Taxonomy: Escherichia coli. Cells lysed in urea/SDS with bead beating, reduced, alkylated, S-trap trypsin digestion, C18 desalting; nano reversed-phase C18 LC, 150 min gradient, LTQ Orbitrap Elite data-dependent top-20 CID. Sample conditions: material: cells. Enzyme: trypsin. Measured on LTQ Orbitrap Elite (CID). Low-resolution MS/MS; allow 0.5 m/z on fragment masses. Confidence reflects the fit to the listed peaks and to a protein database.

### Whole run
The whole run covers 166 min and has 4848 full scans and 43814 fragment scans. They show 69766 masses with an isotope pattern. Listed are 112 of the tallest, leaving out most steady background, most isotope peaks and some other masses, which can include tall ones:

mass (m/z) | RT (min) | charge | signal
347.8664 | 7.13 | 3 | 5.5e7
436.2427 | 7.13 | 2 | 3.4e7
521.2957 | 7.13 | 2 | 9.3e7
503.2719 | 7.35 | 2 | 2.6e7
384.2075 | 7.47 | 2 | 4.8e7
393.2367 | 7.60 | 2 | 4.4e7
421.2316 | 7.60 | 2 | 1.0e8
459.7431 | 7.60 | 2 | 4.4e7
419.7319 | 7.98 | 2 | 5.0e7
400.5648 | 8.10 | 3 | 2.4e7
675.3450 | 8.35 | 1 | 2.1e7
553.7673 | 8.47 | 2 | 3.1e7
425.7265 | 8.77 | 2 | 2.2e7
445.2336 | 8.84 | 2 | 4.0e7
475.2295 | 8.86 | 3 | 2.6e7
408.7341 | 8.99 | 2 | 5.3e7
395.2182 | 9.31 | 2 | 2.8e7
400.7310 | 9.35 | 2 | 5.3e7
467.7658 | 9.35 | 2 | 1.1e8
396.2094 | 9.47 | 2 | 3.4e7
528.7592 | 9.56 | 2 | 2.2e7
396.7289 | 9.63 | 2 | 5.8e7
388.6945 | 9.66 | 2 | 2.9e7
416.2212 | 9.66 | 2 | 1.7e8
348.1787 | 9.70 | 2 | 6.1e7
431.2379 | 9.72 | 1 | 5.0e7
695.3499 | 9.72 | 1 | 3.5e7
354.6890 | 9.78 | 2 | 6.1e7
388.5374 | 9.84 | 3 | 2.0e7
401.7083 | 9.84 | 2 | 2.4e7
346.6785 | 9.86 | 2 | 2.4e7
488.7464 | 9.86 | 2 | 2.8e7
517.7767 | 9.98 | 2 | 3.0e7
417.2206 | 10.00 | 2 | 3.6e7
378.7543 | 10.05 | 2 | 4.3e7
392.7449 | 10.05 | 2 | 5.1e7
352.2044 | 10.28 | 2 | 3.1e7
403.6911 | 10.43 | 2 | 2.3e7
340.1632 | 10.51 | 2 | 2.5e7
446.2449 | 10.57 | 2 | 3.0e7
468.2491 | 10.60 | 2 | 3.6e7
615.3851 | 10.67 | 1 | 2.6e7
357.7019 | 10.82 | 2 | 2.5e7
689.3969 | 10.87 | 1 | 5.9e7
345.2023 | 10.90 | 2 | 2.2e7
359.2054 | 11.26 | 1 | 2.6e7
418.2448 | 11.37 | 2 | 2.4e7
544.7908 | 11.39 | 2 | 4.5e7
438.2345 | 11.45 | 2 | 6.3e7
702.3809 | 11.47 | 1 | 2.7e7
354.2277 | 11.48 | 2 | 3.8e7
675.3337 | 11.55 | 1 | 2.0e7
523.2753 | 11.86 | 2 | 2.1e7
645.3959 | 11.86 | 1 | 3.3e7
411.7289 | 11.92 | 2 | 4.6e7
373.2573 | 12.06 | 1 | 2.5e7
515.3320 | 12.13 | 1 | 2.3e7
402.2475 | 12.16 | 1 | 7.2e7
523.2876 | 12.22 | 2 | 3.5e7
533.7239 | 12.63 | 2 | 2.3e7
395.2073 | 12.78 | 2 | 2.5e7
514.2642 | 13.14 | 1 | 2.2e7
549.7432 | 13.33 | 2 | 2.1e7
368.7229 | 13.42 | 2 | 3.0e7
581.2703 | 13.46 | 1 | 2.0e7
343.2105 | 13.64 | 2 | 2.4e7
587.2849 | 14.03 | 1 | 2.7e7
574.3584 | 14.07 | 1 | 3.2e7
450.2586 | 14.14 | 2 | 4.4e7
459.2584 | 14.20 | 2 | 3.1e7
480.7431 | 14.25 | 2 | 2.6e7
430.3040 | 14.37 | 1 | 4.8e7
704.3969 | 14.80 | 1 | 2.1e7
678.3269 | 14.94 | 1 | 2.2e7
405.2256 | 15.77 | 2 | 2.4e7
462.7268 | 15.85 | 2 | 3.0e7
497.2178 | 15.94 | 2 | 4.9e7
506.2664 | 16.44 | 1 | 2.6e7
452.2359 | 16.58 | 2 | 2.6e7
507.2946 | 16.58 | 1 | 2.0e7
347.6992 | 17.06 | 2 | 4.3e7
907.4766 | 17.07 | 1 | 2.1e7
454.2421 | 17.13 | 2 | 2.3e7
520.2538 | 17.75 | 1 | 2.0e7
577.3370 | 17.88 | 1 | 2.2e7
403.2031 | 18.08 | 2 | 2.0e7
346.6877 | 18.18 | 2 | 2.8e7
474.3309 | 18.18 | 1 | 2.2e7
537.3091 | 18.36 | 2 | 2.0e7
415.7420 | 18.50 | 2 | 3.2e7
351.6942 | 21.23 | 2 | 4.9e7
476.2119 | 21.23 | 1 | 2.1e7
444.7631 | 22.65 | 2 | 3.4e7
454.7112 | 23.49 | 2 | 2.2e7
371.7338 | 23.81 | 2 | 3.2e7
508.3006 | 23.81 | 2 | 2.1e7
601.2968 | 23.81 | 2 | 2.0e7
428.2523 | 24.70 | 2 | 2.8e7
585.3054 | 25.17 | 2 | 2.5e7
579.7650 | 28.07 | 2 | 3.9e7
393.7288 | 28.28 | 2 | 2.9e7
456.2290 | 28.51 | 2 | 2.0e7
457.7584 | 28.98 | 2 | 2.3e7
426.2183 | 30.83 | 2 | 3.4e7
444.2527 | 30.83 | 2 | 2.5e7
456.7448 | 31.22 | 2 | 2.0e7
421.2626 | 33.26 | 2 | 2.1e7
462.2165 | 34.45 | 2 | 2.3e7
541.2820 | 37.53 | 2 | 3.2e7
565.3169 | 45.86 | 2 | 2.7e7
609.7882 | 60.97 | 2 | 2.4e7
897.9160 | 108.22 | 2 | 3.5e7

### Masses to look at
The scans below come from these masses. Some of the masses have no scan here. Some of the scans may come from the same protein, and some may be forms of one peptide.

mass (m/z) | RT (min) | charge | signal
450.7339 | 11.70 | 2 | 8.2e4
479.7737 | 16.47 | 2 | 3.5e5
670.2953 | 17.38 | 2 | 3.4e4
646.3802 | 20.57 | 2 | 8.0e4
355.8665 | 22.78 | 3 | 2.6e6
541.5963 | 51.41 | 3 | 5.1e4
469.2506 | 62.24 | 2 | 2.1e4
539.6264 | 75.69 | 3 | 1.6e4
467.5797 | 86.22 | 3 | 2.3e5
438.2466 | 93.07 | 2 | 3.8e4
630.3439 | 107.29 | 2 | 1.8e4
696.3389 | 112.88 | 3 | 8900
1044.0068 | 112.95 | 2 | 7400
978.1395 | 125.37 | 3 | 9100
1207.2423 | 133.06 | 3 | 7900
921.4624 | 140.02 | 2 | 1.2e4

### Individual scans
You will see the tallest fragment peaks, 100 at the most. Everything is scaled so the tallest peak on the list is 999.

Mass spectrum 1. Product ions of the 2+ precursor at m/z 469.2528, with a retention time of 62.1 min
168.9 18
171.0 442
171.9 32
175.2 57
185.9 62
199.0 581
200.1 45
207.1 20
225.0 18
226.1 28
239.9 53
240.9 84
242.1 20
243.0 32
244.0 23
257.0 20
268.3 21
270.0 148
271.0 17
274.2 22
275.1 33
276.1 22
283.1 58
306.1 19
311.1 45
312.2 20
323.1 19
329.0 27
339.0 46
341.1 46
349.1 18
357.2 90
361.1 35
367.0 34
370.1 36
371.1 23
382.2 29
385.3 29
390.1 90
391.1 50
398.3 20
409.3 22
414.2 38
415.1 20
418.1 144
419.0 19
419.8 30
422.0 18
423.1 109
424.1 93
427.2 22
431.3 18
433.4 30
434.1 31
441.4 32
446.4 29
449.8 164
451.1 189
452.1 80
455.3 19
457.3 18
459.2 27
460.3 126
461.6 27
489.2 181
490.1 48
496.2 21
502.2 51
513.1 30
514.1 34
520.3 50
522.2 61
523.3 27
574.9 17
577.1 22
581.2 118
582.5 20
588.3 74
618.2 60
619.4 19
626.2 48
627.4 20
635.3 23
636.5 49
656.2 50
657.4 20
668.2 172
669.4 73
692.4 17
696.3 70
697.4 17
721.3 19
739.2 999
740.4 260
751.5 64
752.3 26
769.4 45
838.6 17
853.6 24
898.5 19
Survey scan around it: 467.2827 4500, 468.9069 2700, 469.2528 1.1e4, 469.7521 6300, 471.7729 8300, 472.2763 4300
ID: VVASYGWR
Certainty: 0.99
Source protein: Low affinity potassium transport system protein Kup (kup, Q8XAW9)
Assigned peaks: a2 (171.0) | b2 (199.0) | b3 (270.0) | b4-H2O (339.0) | b4 (357.2) | y2 (361.1) | y3 (418.1) | y3 iso1 (419.0) | precursor-H2O^2 (460.3) | b5-H2O (502.2) | b5 (520.3) | b6 (577.1) | y4 (581.2) | y5 (668.2) | y5 iso1 (669.4) | y6 (739.2) | y6 iso1 (740.4)

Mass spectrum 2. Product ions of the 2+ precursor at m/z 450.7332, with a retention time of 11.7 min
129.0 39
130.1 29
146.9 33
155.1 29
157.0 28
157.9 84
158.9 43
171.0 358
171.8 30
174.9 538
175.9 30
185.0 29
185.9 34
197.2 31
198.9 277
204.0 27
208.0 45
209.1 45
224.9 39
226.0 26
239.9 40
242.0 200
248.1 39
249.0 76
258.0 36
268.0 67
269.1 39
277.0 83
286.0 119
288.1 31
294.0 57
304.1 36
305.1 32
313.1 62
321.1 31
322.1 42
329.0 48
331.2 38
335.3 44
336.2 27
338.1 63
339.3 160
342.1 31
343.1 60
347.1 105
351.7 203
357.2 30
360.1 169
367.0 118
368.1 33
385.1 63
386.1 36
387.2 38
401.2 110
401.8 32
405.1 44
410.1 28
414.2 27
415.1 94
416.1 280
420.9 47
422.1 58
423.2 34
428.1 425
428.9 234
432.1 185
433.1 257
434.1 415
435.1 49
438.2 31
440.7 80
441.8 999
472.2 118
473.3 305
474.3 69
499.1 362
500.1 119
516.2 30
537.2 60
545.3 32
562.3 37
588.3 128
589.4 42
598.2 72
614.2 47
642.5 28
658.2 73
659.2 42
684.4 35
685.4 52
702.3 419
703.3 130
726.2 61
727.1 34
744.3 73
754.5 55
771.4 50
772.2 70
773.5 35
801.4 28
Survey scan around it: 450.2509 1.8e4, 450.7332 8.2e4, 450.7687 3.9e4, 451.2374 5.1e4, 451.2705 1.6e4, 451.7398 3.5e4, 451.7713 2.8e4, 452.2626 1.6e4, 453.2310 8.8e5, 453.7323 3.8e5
ID: QPLQSGDR
Certainty: 0.99
Source protein: PEP-dependent dihydroxyacetone kinase, dihydroxyacetone-binding subunit DhaK (dhaK, P76015)
Assigned peaks: y1-NH3 (157.9) | y1 (174.9) | b2-H2O (208.0) | b3-H2O (321.1) | b3-NH3 (322.1) | b3 (339.3) | y3 (347.1) | y4-H2O (416.1) | y4 (434.1) | y4 iso1 (435.1) | precursor-H2O^2 (441.8) | b5-NH3 (537.2) | b7 (726.2) | b7 iso1 (727.1)

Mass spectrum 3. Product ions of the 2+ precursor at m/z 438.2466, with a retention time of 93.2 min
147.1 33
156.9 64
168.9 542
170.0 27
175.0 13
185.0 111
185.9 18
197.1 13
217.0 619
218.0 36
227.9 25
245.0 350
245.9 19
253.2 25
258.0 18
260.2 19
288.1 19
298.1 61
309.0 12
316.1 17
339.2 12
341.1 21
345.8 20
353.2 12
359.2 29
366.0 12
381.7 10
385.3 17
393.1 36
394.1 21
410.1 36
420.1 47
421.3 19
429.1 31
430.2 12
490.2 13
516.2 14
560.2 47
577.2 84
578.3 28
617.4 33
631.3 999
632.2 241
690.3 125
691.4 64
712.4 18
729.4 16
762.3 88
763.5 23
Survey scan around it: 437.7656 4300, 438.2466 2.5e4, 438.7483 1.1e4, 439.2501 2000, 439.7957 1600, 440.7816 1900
ID: LMANWLK
Certainty: 0.99
Source protein: Phosphohistidine phosphatase SixA (sixA, P76502)
Assigned peaks: y1 (147.1) | a2 (217.0) | b2 (245.0) | b3-H2O (298.1) | y4 (560.2) | y5 (631.3) | y5 iso1 (632.2) | y6 (762.3) | y6 iso1 (763.5)

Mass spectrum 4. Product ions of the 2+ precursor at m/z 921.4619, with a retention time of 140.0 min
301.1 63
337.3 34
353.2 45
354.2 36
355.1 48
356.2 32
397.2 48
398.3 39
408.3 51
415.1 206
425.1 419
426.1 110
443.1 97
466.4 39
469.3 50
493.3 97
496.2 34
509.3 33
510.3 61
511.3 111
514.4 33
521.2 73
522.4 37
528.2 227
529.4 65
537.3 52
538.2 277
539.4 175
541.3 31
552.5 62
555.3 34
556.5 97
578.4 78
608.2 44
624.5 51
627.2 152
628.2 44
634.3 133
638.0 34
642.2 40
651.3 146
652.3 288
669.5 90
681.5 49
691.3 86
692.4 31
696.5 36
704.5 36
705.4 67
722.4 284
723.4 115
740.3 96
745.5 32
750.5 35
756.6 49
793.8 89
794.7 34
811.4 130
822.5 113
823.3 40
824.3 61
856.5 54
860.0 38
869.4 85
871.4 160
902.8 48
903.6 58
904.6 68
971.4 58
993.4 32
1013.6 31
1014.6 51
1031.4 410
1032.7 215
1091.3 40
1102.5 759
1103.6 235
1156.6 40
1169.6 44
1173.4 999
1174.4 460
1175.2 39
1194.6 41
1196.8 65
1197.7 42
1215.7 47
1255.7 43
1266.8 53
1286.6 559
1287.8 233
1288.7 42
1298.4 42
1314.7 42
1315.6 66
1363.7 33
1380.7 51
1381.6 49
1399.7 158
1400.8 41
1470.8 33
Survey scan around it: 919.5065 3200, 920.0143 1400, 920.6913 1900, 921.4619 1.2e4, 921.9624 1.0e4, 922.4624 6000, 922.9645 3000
ID: SVANAIIAAC(+57.02)DEVLNN(-17.03)GK
Certainty: 0.55
Also possible: SVANAIIAAC(+57.02)DEVLN(-17.03)NGK [0.15]
Too few site-determining ions to place the modification firmly.
Source protein: Aspartate ammonia-lyase (aspA, Q8XDS0), if the peptide is right
Assigned peaks for the first candidate: y3 (301.1) | b4-NH3 (355.1) | y4-H2O (397.2) | y4 (415.1) | b5-H2O (425.1) | b5 (443.1) | y5-NH3 (511.3) | y5 (528.2) | y5 iso1 (529.4) | b6-H2O (538.2) | y6 (627.2) | y6 iso1 (628.2) | b7-H2O (651.3) | b7-NH3 (652.3) | b7 (669.5) | y13-H2O^2 (691.3) | b8-H2O (722.4) | b8 (740.3) | b9 (811.4) | y8 (871.4) | b10 (971.4) | y9 (1031.4) | y10 (1102.5) | y10 iso1 (1103.6) | y11 (1173.4) | y11 iso1 (1174.4) | y12 (1286.6) | y12 iso1 (1287.8) | y13 (1399.7) | y13 iso1 (1400.8)

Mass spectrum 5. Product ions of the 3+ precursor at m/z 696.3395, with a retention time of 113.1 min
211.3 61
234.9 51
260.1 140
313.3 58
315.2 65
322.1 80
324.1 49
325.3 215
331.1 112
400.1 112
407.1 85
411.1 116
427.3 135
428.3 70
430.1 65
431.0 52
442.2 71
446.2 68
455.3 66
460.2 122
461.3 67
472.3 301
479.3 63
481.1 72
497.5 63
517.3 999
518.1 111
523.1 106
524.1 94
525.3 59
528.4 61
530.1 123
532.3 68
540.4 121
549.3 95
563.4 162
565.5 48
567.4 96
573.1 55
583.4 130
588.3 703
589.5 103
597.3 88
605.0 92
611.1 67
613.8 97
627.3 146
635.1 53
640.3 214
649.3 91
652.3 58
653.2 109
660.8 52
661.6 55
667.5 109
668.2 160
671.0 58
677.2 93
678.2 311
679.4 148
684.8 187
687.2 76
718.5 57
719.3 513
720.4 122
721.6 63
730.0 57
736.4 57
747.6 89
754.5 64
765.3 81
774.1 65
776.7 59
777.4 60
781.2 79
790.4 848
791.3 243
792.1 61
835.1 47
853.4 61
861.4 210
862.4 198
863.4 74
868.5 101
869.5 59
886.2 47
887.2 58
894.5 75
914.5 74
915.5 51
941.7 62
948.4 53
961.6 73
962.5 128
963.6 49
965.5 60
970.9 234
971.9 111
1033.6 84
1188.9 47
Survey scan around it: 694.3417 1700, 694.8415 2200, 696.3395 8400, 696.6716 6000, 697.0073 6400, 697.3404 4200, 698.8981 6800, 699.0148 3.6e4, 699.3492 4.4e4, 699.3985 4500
ID: EGHSIEQLC(+57.02)ATAAMAGEAIK
Certainty: 0.99
Source protein: HTH-type transcriptional repressor BdcR (bdcR, P39334)
Assigned peaks: y2 (260.1) | b3 (324.1) | y3 (331.1) | b4 (411.1) | y4-H2O (442.2) | y4 (460.2) | y5 (517.3) | y5 iso1 (518.1) | b10^2 (563.4) | y6 (588.3) | y12^2 (597.3) | b11-H2O^2 (605.0) | b11^2 (613.8) | b12-H2O^2 (640.3) | b12^2 (649.3) | b6 (653.2) | b13^2 (684.8) | y7 (719.3) | y7 iso1 (720.4) | y8 (790.4) | y8 iso1 (791.3) | y9 (861.4) | b8 (894.5) | b18^2 (914.5) | y11 (1033.6)

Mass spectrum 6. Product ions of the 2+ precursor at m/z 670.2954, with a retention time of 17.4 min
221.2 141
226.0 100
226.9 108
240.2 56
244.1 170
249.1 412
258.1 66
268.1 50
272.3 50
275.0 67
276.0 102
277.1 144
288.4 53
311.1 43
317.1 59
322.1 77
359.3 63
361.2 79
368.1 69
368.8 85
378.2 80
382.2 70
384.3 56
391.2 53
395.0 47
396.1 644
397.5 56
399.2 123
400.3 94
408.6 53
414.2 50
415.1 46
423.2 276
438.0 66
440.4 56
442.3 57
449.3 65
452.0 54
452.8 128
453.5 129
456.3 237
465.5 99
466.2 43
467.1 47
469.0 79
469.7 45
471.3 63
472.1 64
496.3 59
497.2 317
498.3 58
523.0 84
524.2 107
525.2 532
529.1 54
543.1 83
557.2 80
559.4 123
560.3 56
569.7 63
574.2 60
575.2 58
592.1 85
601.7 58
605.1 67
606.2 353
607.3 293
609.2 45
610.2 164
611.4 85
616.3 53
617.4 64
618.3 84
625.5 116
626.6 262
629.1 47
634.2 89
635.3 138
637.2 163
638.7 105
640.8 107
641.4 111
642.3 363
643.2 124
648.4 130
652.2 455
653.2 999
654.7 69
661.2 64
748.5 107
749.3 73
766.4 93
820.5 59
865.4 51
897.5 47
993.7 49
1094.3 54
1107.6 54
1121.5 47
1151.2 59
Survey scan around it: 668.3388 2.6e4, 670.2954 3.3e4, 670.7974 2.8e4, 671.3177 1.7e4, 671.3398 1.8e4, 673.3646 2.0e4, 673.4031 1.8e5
ID: no confident match

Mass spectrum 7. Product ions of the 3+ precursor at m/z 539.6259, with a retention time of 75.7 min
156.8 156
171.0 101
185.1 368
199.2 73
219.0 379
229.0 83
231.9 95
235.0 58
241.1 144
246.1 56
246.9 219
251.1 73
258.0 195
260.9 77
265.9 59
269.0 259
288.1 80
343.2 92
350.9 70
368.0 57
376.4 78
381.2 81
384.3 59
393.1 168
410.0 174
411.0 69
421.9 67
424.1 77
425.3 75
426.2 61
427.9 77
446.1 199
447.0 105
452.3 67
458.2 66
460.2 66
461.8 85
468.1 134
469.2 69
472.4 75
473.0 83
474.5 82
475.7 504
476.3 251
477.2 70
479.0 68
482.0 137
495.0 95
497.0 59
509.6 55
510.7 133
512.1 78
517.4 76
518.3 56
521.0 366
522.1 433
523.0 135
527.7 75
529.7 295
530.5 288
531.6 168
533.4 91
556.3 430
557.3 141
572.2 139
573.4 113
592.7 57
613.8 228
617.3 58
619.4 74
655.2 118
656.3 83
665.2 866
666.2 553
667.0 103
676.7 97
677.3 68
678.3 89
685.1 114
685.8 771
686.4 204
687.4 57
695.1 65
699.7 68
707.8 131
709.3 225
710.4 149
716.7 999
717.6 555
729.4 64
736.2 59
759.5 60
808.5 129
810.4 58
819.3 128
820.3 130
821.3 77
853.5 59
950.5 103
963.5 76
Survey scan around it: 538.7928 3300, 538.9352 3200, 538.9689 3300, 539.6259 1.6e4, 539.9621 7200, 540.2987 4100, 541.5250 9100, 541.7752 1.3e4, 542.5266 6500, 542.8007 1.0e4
ID: SPPVRVPGTAVYMSR
Certainty: 0.98
Source protein: Low affinity potassium transport system protein Kup (kup, Q8XAW9)
Assigned peaks: b2 (185.1) | b4 (381.2) | y3 (393.1) | y12^3 or b9^2 (446.1) | b10^2 (482.0) | y4 (556.3) | y4 iso1 (557.3) | y5 (655.2) | b13^2 (678.3) | y13^2 (716.7)

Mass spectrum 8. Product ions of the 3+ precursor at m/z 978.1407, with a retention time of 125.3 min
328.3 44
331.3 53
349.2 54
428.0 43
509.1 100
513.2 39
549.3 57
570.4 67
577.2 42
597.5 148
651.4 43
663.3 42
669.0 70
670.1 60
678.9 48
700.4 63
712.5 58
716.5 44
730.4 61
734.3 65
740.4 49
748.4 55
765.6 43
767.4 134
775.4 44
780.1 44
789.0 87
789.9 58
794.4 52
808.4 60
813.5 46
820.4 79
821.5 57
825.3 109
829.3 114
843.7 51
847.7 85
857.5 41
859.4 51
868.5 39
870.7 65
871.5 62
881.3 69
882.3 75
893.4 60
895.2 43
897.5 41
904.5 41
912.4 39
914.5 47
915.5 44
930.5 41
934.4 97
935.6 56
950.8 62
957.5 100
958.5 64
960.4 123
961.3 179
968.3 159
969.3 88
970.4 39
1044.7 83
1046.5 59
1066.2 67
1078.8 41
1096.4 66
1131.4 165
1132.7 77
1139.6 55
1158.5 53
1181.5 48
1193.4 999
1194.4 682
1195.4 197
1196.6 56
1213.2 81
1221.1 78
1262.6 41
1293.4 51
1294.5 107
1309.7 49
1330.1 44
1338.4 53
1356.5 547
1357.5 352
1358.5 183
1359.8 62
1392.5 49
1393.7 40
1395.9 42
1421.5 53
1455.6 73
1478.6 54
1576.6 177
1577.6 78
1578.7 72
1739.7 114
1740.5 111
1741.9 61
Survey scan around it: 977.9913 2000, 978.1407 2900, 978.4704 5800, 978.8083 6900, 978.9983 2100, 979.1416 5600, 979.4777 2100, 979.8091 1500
ID: GKLGVDC(+57.02)VFSTEALVYPQSDGTVC(+57.02)AMK
Certainty: 0.99
Source protein: tRNA threonylcarbamoyladenosine dehydratase (tcdA, Q46927)
Assigned peaks: y3 (349.2) | y4 (509.1) | y11^2 (597.5) | b15^2 (789.0) | y15^2 (820.4) | b8 (829.3) | y8 (881.3) | y9 (968.3) | y9 iso1 (969.3) | y10 (1096.4) | y11 (1193.4) | y11 iso1 (1194.4) | y12 (1356.5) | y12 iso1 (1357.5) | y13 (1455.6) | b15 (1576.6) | b15 iso1 (1577.6) | b16 (1739.7)

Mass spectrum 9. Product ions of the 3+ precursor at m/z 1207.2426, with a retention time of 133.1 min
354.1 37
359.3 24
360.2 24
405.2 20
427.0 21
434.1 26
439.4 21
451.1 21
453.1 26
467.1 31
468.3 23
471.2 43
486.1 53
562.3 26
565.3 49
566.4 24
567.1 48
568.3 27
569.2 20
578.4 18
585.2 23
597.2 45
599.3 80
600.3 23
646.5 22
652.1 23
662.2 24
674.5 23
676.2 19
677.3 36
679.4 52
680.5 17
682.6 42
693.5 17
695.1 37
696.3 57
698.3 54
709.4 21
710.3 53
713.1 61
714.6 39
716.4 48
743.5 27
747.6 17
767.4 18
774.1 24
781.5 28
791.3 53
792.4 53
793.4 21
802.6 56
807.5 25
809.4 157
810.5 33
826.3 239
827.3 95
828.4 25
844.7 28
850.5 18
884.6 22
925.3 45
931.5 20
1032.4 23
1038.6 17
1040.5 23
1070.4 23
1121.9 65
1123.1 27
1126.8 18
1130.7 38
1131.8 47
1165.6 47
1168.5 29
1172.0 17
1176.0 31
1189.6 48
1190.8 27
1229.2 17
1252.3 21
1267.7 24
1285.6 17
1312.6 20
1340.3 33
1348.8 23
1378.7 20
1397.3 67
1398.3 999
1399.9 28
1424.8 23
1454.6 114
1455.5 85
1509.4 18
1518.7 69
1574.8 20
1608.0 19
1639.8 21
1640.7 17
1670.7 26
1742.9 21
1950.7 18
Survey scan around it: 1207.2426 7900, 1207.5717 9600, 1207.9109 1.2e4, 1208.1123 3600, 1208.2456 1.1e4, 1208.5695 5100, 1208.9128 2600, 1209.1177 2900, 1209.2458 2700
ID: VQDQNQIPELNVYQCGTYQMHSLQEAQDIAR
Certainty: 0.90
Source protein: S-ribosylhomocysteine lyase (luxS, Q8X902)
Assigned peaks: y3 (359.3) | b4-H2O (453.1) | b4 (471.2) | b5-H2O (567.1) | b5 (585.2) | b6-NH3 (696.3) | b7-NH3 (809.4) | b7-NH3 iso1 (810.5) | b7 (826.3) | b7 iso1 (827.3) | b10 (1165.6) | y11 (1267.7) | b12 (1378.7) | y25^2 (1454.6) | y17 (1950.7)

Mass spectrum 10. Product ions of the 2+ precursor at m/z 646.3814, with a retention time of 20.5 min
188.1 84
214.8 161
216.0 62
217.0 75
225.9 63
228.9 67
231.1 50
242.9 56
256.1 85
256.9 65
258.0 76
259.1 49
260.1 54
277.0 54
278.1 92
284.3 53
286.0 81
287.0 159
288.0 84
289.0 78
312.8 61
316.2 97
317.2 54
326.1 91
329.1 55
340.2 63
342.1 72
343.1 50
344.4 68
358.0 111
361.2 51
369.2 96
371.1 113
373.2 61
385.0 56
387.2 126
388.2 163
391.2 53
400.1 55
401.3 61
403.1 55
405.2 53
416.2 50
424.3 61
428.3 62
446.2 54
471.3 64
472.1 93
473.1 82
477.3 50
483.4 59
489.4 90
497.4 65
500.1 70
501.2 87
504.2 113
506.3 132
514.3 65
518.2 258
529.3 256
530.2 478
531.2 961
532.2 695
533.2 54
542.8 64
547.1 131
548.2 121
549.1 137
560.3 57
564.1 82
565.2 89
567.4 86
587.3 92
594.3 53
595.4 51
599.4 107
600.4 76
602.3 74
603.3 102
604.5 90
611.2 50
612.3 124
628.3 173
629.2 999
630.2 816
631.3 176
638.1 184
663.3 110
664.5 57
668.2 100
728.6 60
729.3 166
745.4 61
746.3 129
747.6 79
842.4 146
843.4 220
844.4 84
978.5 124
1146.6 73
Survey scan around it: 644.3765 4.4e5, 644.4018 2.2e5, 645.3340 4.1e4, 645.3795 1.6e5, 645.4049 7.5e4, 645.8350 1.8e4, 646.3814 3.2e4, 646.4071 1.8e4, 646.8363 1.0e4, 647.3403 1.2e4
ID: none found

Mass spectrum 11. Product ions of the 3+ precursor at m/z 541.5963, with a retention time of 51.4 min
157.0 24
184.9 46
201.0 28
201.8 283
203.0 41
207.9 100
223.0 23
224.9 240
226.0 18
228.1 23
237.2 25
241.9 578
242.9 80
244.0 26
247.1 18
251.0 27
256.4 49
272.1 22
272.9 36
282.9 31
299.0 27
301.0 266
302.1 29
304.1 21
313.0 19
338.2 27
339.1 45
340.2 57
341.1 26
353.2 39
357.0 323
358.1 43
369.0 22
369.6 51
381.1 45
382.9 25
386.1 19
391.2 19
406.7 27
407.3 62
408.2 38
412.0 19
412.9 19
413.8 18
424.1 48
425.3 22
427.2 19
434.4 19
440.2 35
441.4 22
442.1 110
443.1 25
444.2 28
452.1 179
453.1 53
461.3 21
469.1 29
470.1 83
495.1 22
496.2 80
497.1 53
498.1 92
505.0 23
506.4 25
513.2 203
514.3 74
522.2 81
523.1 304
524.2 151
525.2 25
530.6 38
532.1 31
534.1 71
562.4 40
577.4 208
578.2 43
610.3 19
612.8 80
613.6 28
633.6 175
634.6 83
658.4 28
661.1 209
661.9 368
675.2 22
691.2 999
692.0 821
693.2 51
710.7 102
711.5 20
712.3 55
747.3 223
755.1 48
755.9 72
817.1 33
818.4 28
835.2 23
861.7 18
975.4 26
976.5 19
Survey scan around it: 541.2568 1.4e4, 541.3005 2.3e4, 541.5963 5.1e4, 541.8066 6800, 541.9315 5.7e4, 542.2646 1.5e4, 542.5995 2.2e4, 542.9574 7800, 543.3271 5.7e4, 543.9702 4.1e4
ID: LQDISAEESKDMTR
Certainty: 0.99
Source protein: Probable 3-deoxy-manno-octulosonic acid transferase (waaZ, P27241)
Assigned peaks: b2-NH3 (224.9) | b2 (241.9) | b3 (357.0) | b3 iso1 (358.1) | a4 (442.1) | b4-H2O (452.1) | b4 (470.1) | y8^2 (498.1) | y4 (522.2) | y10^2 (577.4) | y11^2 (633.6) | y12^2 (691.2)

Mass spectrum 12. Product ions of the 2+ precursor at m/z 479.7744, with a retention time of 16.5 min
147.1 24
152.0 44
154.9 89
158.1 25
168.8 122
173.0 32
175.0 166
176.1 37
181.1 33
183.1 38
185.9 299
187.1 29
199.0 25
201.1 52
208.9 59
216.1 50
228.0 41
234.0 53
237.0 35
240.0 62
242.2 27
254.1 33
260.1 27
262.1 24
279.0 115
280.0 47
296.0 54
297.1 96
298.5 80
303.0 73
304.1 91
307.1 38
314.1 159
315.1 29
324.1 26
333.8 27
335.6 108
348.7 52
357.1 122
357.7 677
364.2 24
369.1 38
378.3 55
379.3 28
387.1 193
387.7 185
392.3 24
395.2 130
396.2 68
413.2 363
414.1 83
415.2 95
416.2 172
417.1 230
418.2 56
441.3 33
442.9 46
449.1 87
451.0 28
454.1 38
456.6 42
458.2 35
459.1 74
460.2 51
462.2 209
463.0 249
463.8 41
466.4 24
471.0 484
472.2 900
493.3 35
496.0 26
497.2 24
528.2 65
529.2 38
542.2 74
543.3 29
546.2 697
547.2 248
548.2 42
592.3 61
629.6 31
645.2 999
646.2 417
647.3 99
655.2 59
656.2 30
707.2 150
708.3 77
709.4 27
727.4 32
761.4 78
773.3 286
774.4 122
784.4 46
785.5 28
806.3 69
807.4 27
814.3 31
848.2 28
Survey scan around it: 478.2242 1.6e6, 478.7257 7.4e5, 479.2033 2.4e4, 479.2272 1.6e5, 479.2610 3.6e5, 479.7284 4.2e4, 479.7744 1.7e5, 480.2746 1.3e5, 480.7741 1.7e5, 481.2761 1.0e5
ID: GQKVEIER
Certainty: 0.90
Source protein: Phosphohistidine phosphatase SixA (sixA, P76502)
Assigned peaks: y1 (175.0) | b2 (185.9) | b3-H2O (296.0) | b3-NH3 (297.1) | y2 (304.1) | b3 (314.1) | y6^2 (387.1) | b4-H2O (395.2) | b4 (413.2) | b4 iso1 (414.1) | y3 (417.1) | y3 iso1 (418.2) | precursor-H2O^2 (471.0) | b5 (542.2) | b5 iso1 (543.3) | y4 (546.2) | y4 iso1 (547.2) | y5 (645.2) | y5 iso1 (646.2) | b6 (655.2) | b6 iso1 (656.2) | y6 (773.3) | y6 iso1 (774.4) | b7 (784.4) | b7 iso1 (785.5)

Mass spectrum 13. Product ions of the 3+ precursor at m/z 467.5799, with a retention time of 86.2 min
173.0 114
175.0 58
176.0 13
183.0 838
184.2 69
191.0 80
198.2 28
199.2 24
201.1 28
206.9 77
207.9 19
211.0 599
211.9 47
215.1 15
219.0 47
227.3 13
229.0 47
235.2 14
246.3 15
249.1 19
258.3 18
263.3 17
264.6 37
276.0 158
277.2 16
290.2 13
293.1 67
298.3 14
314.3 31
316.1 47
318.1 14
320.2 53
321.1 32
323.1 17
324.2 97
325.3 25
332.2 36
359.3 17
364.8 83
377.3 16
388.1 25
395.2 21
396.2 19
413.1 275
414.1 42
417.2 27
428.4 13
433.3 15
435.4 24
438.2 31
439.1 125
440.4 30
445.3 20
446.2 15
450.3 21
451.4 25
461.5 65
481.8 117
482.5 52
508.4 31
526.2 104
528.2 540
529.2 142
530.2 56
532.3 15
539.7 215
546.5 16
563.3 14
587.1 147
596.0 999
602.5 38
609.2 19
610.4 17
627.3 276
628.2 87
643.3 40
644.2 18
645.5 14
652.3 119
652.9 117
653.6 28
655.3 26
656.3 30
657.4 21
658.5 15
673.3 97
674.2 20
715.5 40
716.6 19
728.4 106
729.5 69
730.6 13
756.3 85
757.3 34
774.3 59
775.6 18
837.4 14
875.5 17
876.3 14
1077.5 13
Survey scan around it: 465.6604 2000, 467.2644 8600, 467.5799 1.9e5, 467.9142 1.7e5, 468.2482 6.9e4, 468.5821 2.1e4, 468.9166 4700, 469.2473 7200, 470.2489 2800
ID: PLLDSFTVDHTR
Certainty: 0.99
Source protein: S-ribosylhomocysteine lyase (luxS, Q8X902)
Assigned peaks: y1 (175.0) | a2 (183.0) | b2 (211.0) | y4^2 (264.6) | y2 (276.0) | b3 (324.2) | y6^2 (364.8) | y3-H2O (395.2) | y3 (413.1) | y3 iso1 (414.1) | y7^2 (438.2) | b4 (439.1) | y8^2 (481.8) | b5 (526.2) | y4 (528.2) | y4 iso1 (529.2) | y9^2 (539.7) | y10^2 (596.0) | y5 (627.3) | y5 iso1 (628.2) | y11^2 (652.3) | b6-H2O (655.3) | b6 (673.3) | b6 iso1 (674.2) | y6 (728.4) | b7-H2O (756.3) | b7-H2O iso1 (757.3) | b7 (774.3)

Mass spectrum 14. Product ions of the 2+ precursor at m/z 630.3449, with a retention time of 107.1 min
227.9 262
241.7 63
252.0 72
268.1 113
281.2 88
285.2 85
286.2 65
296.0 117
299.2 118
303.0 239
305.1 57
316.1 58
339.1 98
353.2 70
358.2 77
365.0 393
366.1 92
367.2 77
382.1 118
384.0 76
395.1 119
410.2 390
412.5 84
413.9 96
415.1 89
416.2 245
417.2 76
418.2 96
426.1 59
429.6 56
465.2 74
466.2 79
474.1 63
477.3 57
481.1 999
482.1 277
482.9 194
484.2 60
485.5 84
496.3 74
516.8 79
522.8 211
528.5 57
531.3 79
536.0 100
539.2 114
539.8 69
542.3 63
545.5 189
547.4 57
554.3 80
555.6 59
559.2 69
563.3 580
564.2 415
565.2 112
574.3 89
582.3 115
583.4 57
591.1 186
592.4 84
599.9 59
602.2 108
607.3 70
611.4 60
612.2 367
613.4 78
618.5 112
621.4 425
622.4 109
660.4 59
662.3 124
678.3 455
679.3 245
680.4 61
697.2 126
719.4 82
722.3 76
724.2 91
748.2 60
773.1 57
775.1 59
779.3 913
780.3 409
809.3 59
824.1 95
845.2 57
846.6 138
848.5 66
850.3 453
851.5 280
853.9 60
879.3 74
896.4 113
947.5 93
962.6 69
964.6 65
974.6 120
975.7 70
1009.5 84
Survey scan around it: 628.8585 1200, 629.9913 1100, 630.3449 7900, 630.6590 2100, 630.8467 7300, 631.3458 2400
ID: (-17.03)-QALNATDFLKR
Certainty: 0.99
Source protein: Exopolyphosphatase (ppx, P0AFL8)
Assigned peaks: a3 (268.1) | y2-H2O (285.2) | b3 (296.0) | y2 (303.0) | a4 (382.1) | b4 (410.2) | y3 (416.2) | y3 iso1 (417.2) | b5 (481.1) | b5 iso1 (482.1) | y9^2 (539.2) | y4 (563.3) | b6 (582.3) | b6 iso1 (583.4) | precursor-H2O^2 (621.4) | y5-H2O (660.4) | y5 (678.3) | y5 iso1 (679.3) | b7 (697.2) | y6 (779.3) | y6 iso1 (780.3) | y7 (850.3) | y7 iso1 (851.5)

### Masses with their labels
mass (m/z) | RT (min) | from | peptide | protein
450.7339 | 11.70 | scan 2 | QPLQSGDR | dhaK
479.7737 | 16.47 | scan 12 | GQKVEIER | sixA
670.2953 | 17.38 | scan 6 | unassigned | -
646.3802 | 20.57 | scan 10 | unassigned | -
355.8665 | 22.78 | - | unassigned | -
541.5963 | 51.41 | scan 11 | LQDISAEESKDMTR | waaZ
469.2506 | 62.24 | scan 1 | VVASYGWR | kup
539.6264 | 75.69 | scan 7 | SPPVRVPGTAVYMSR | kup
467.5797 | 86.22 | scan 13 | PLLDSFTVDHTR | luxS
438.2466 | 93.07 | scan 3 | LMANWLK | sixA
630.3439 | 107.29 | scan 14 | (-17.03)-QALNATDFLKR | ppx
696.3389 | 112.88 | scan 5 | EGHSIEQLC(+57.02)ATAAMAGEAIK | bdcR
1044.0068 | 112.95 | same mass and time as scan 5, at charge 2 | EGHSIEQLC(+57.02)ATAAMAGEAIK | bdcR
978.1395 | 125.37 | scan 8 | GKLGVDC(+57.02)VFSTEALVYPQSDGTVC(+57.02)AMK | tcdA
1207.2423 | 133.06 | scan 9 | VQDQNQIPELNVYQCGTYQMHSLQEAQDIAR | luxS
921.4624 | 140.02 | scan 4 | SVANAIIAAC(+57.02)DEVLNN(-17.03)GK (uncertain) | aspA, if the peptide is right

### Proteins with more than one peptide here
- Scans 1 and 7: 2 peptides of Low affinity potassium transport system protein Kup (kup, Q8XAW9). These scans cover residues 468-482 and 536-543 of its 622 residues.
- Scans 3 and 12: 2 peptides of Phosphohistidine phosphatase SixA (sixA, P76502). These scans cover residues 33-47 of its 161 residues.
- Scans 9 and 13: 2 peptides of S-ribosylhomocysteine lyase (luxS, Q8X902). These scans cover residues 2-13 and 114-144 of its 171 residues.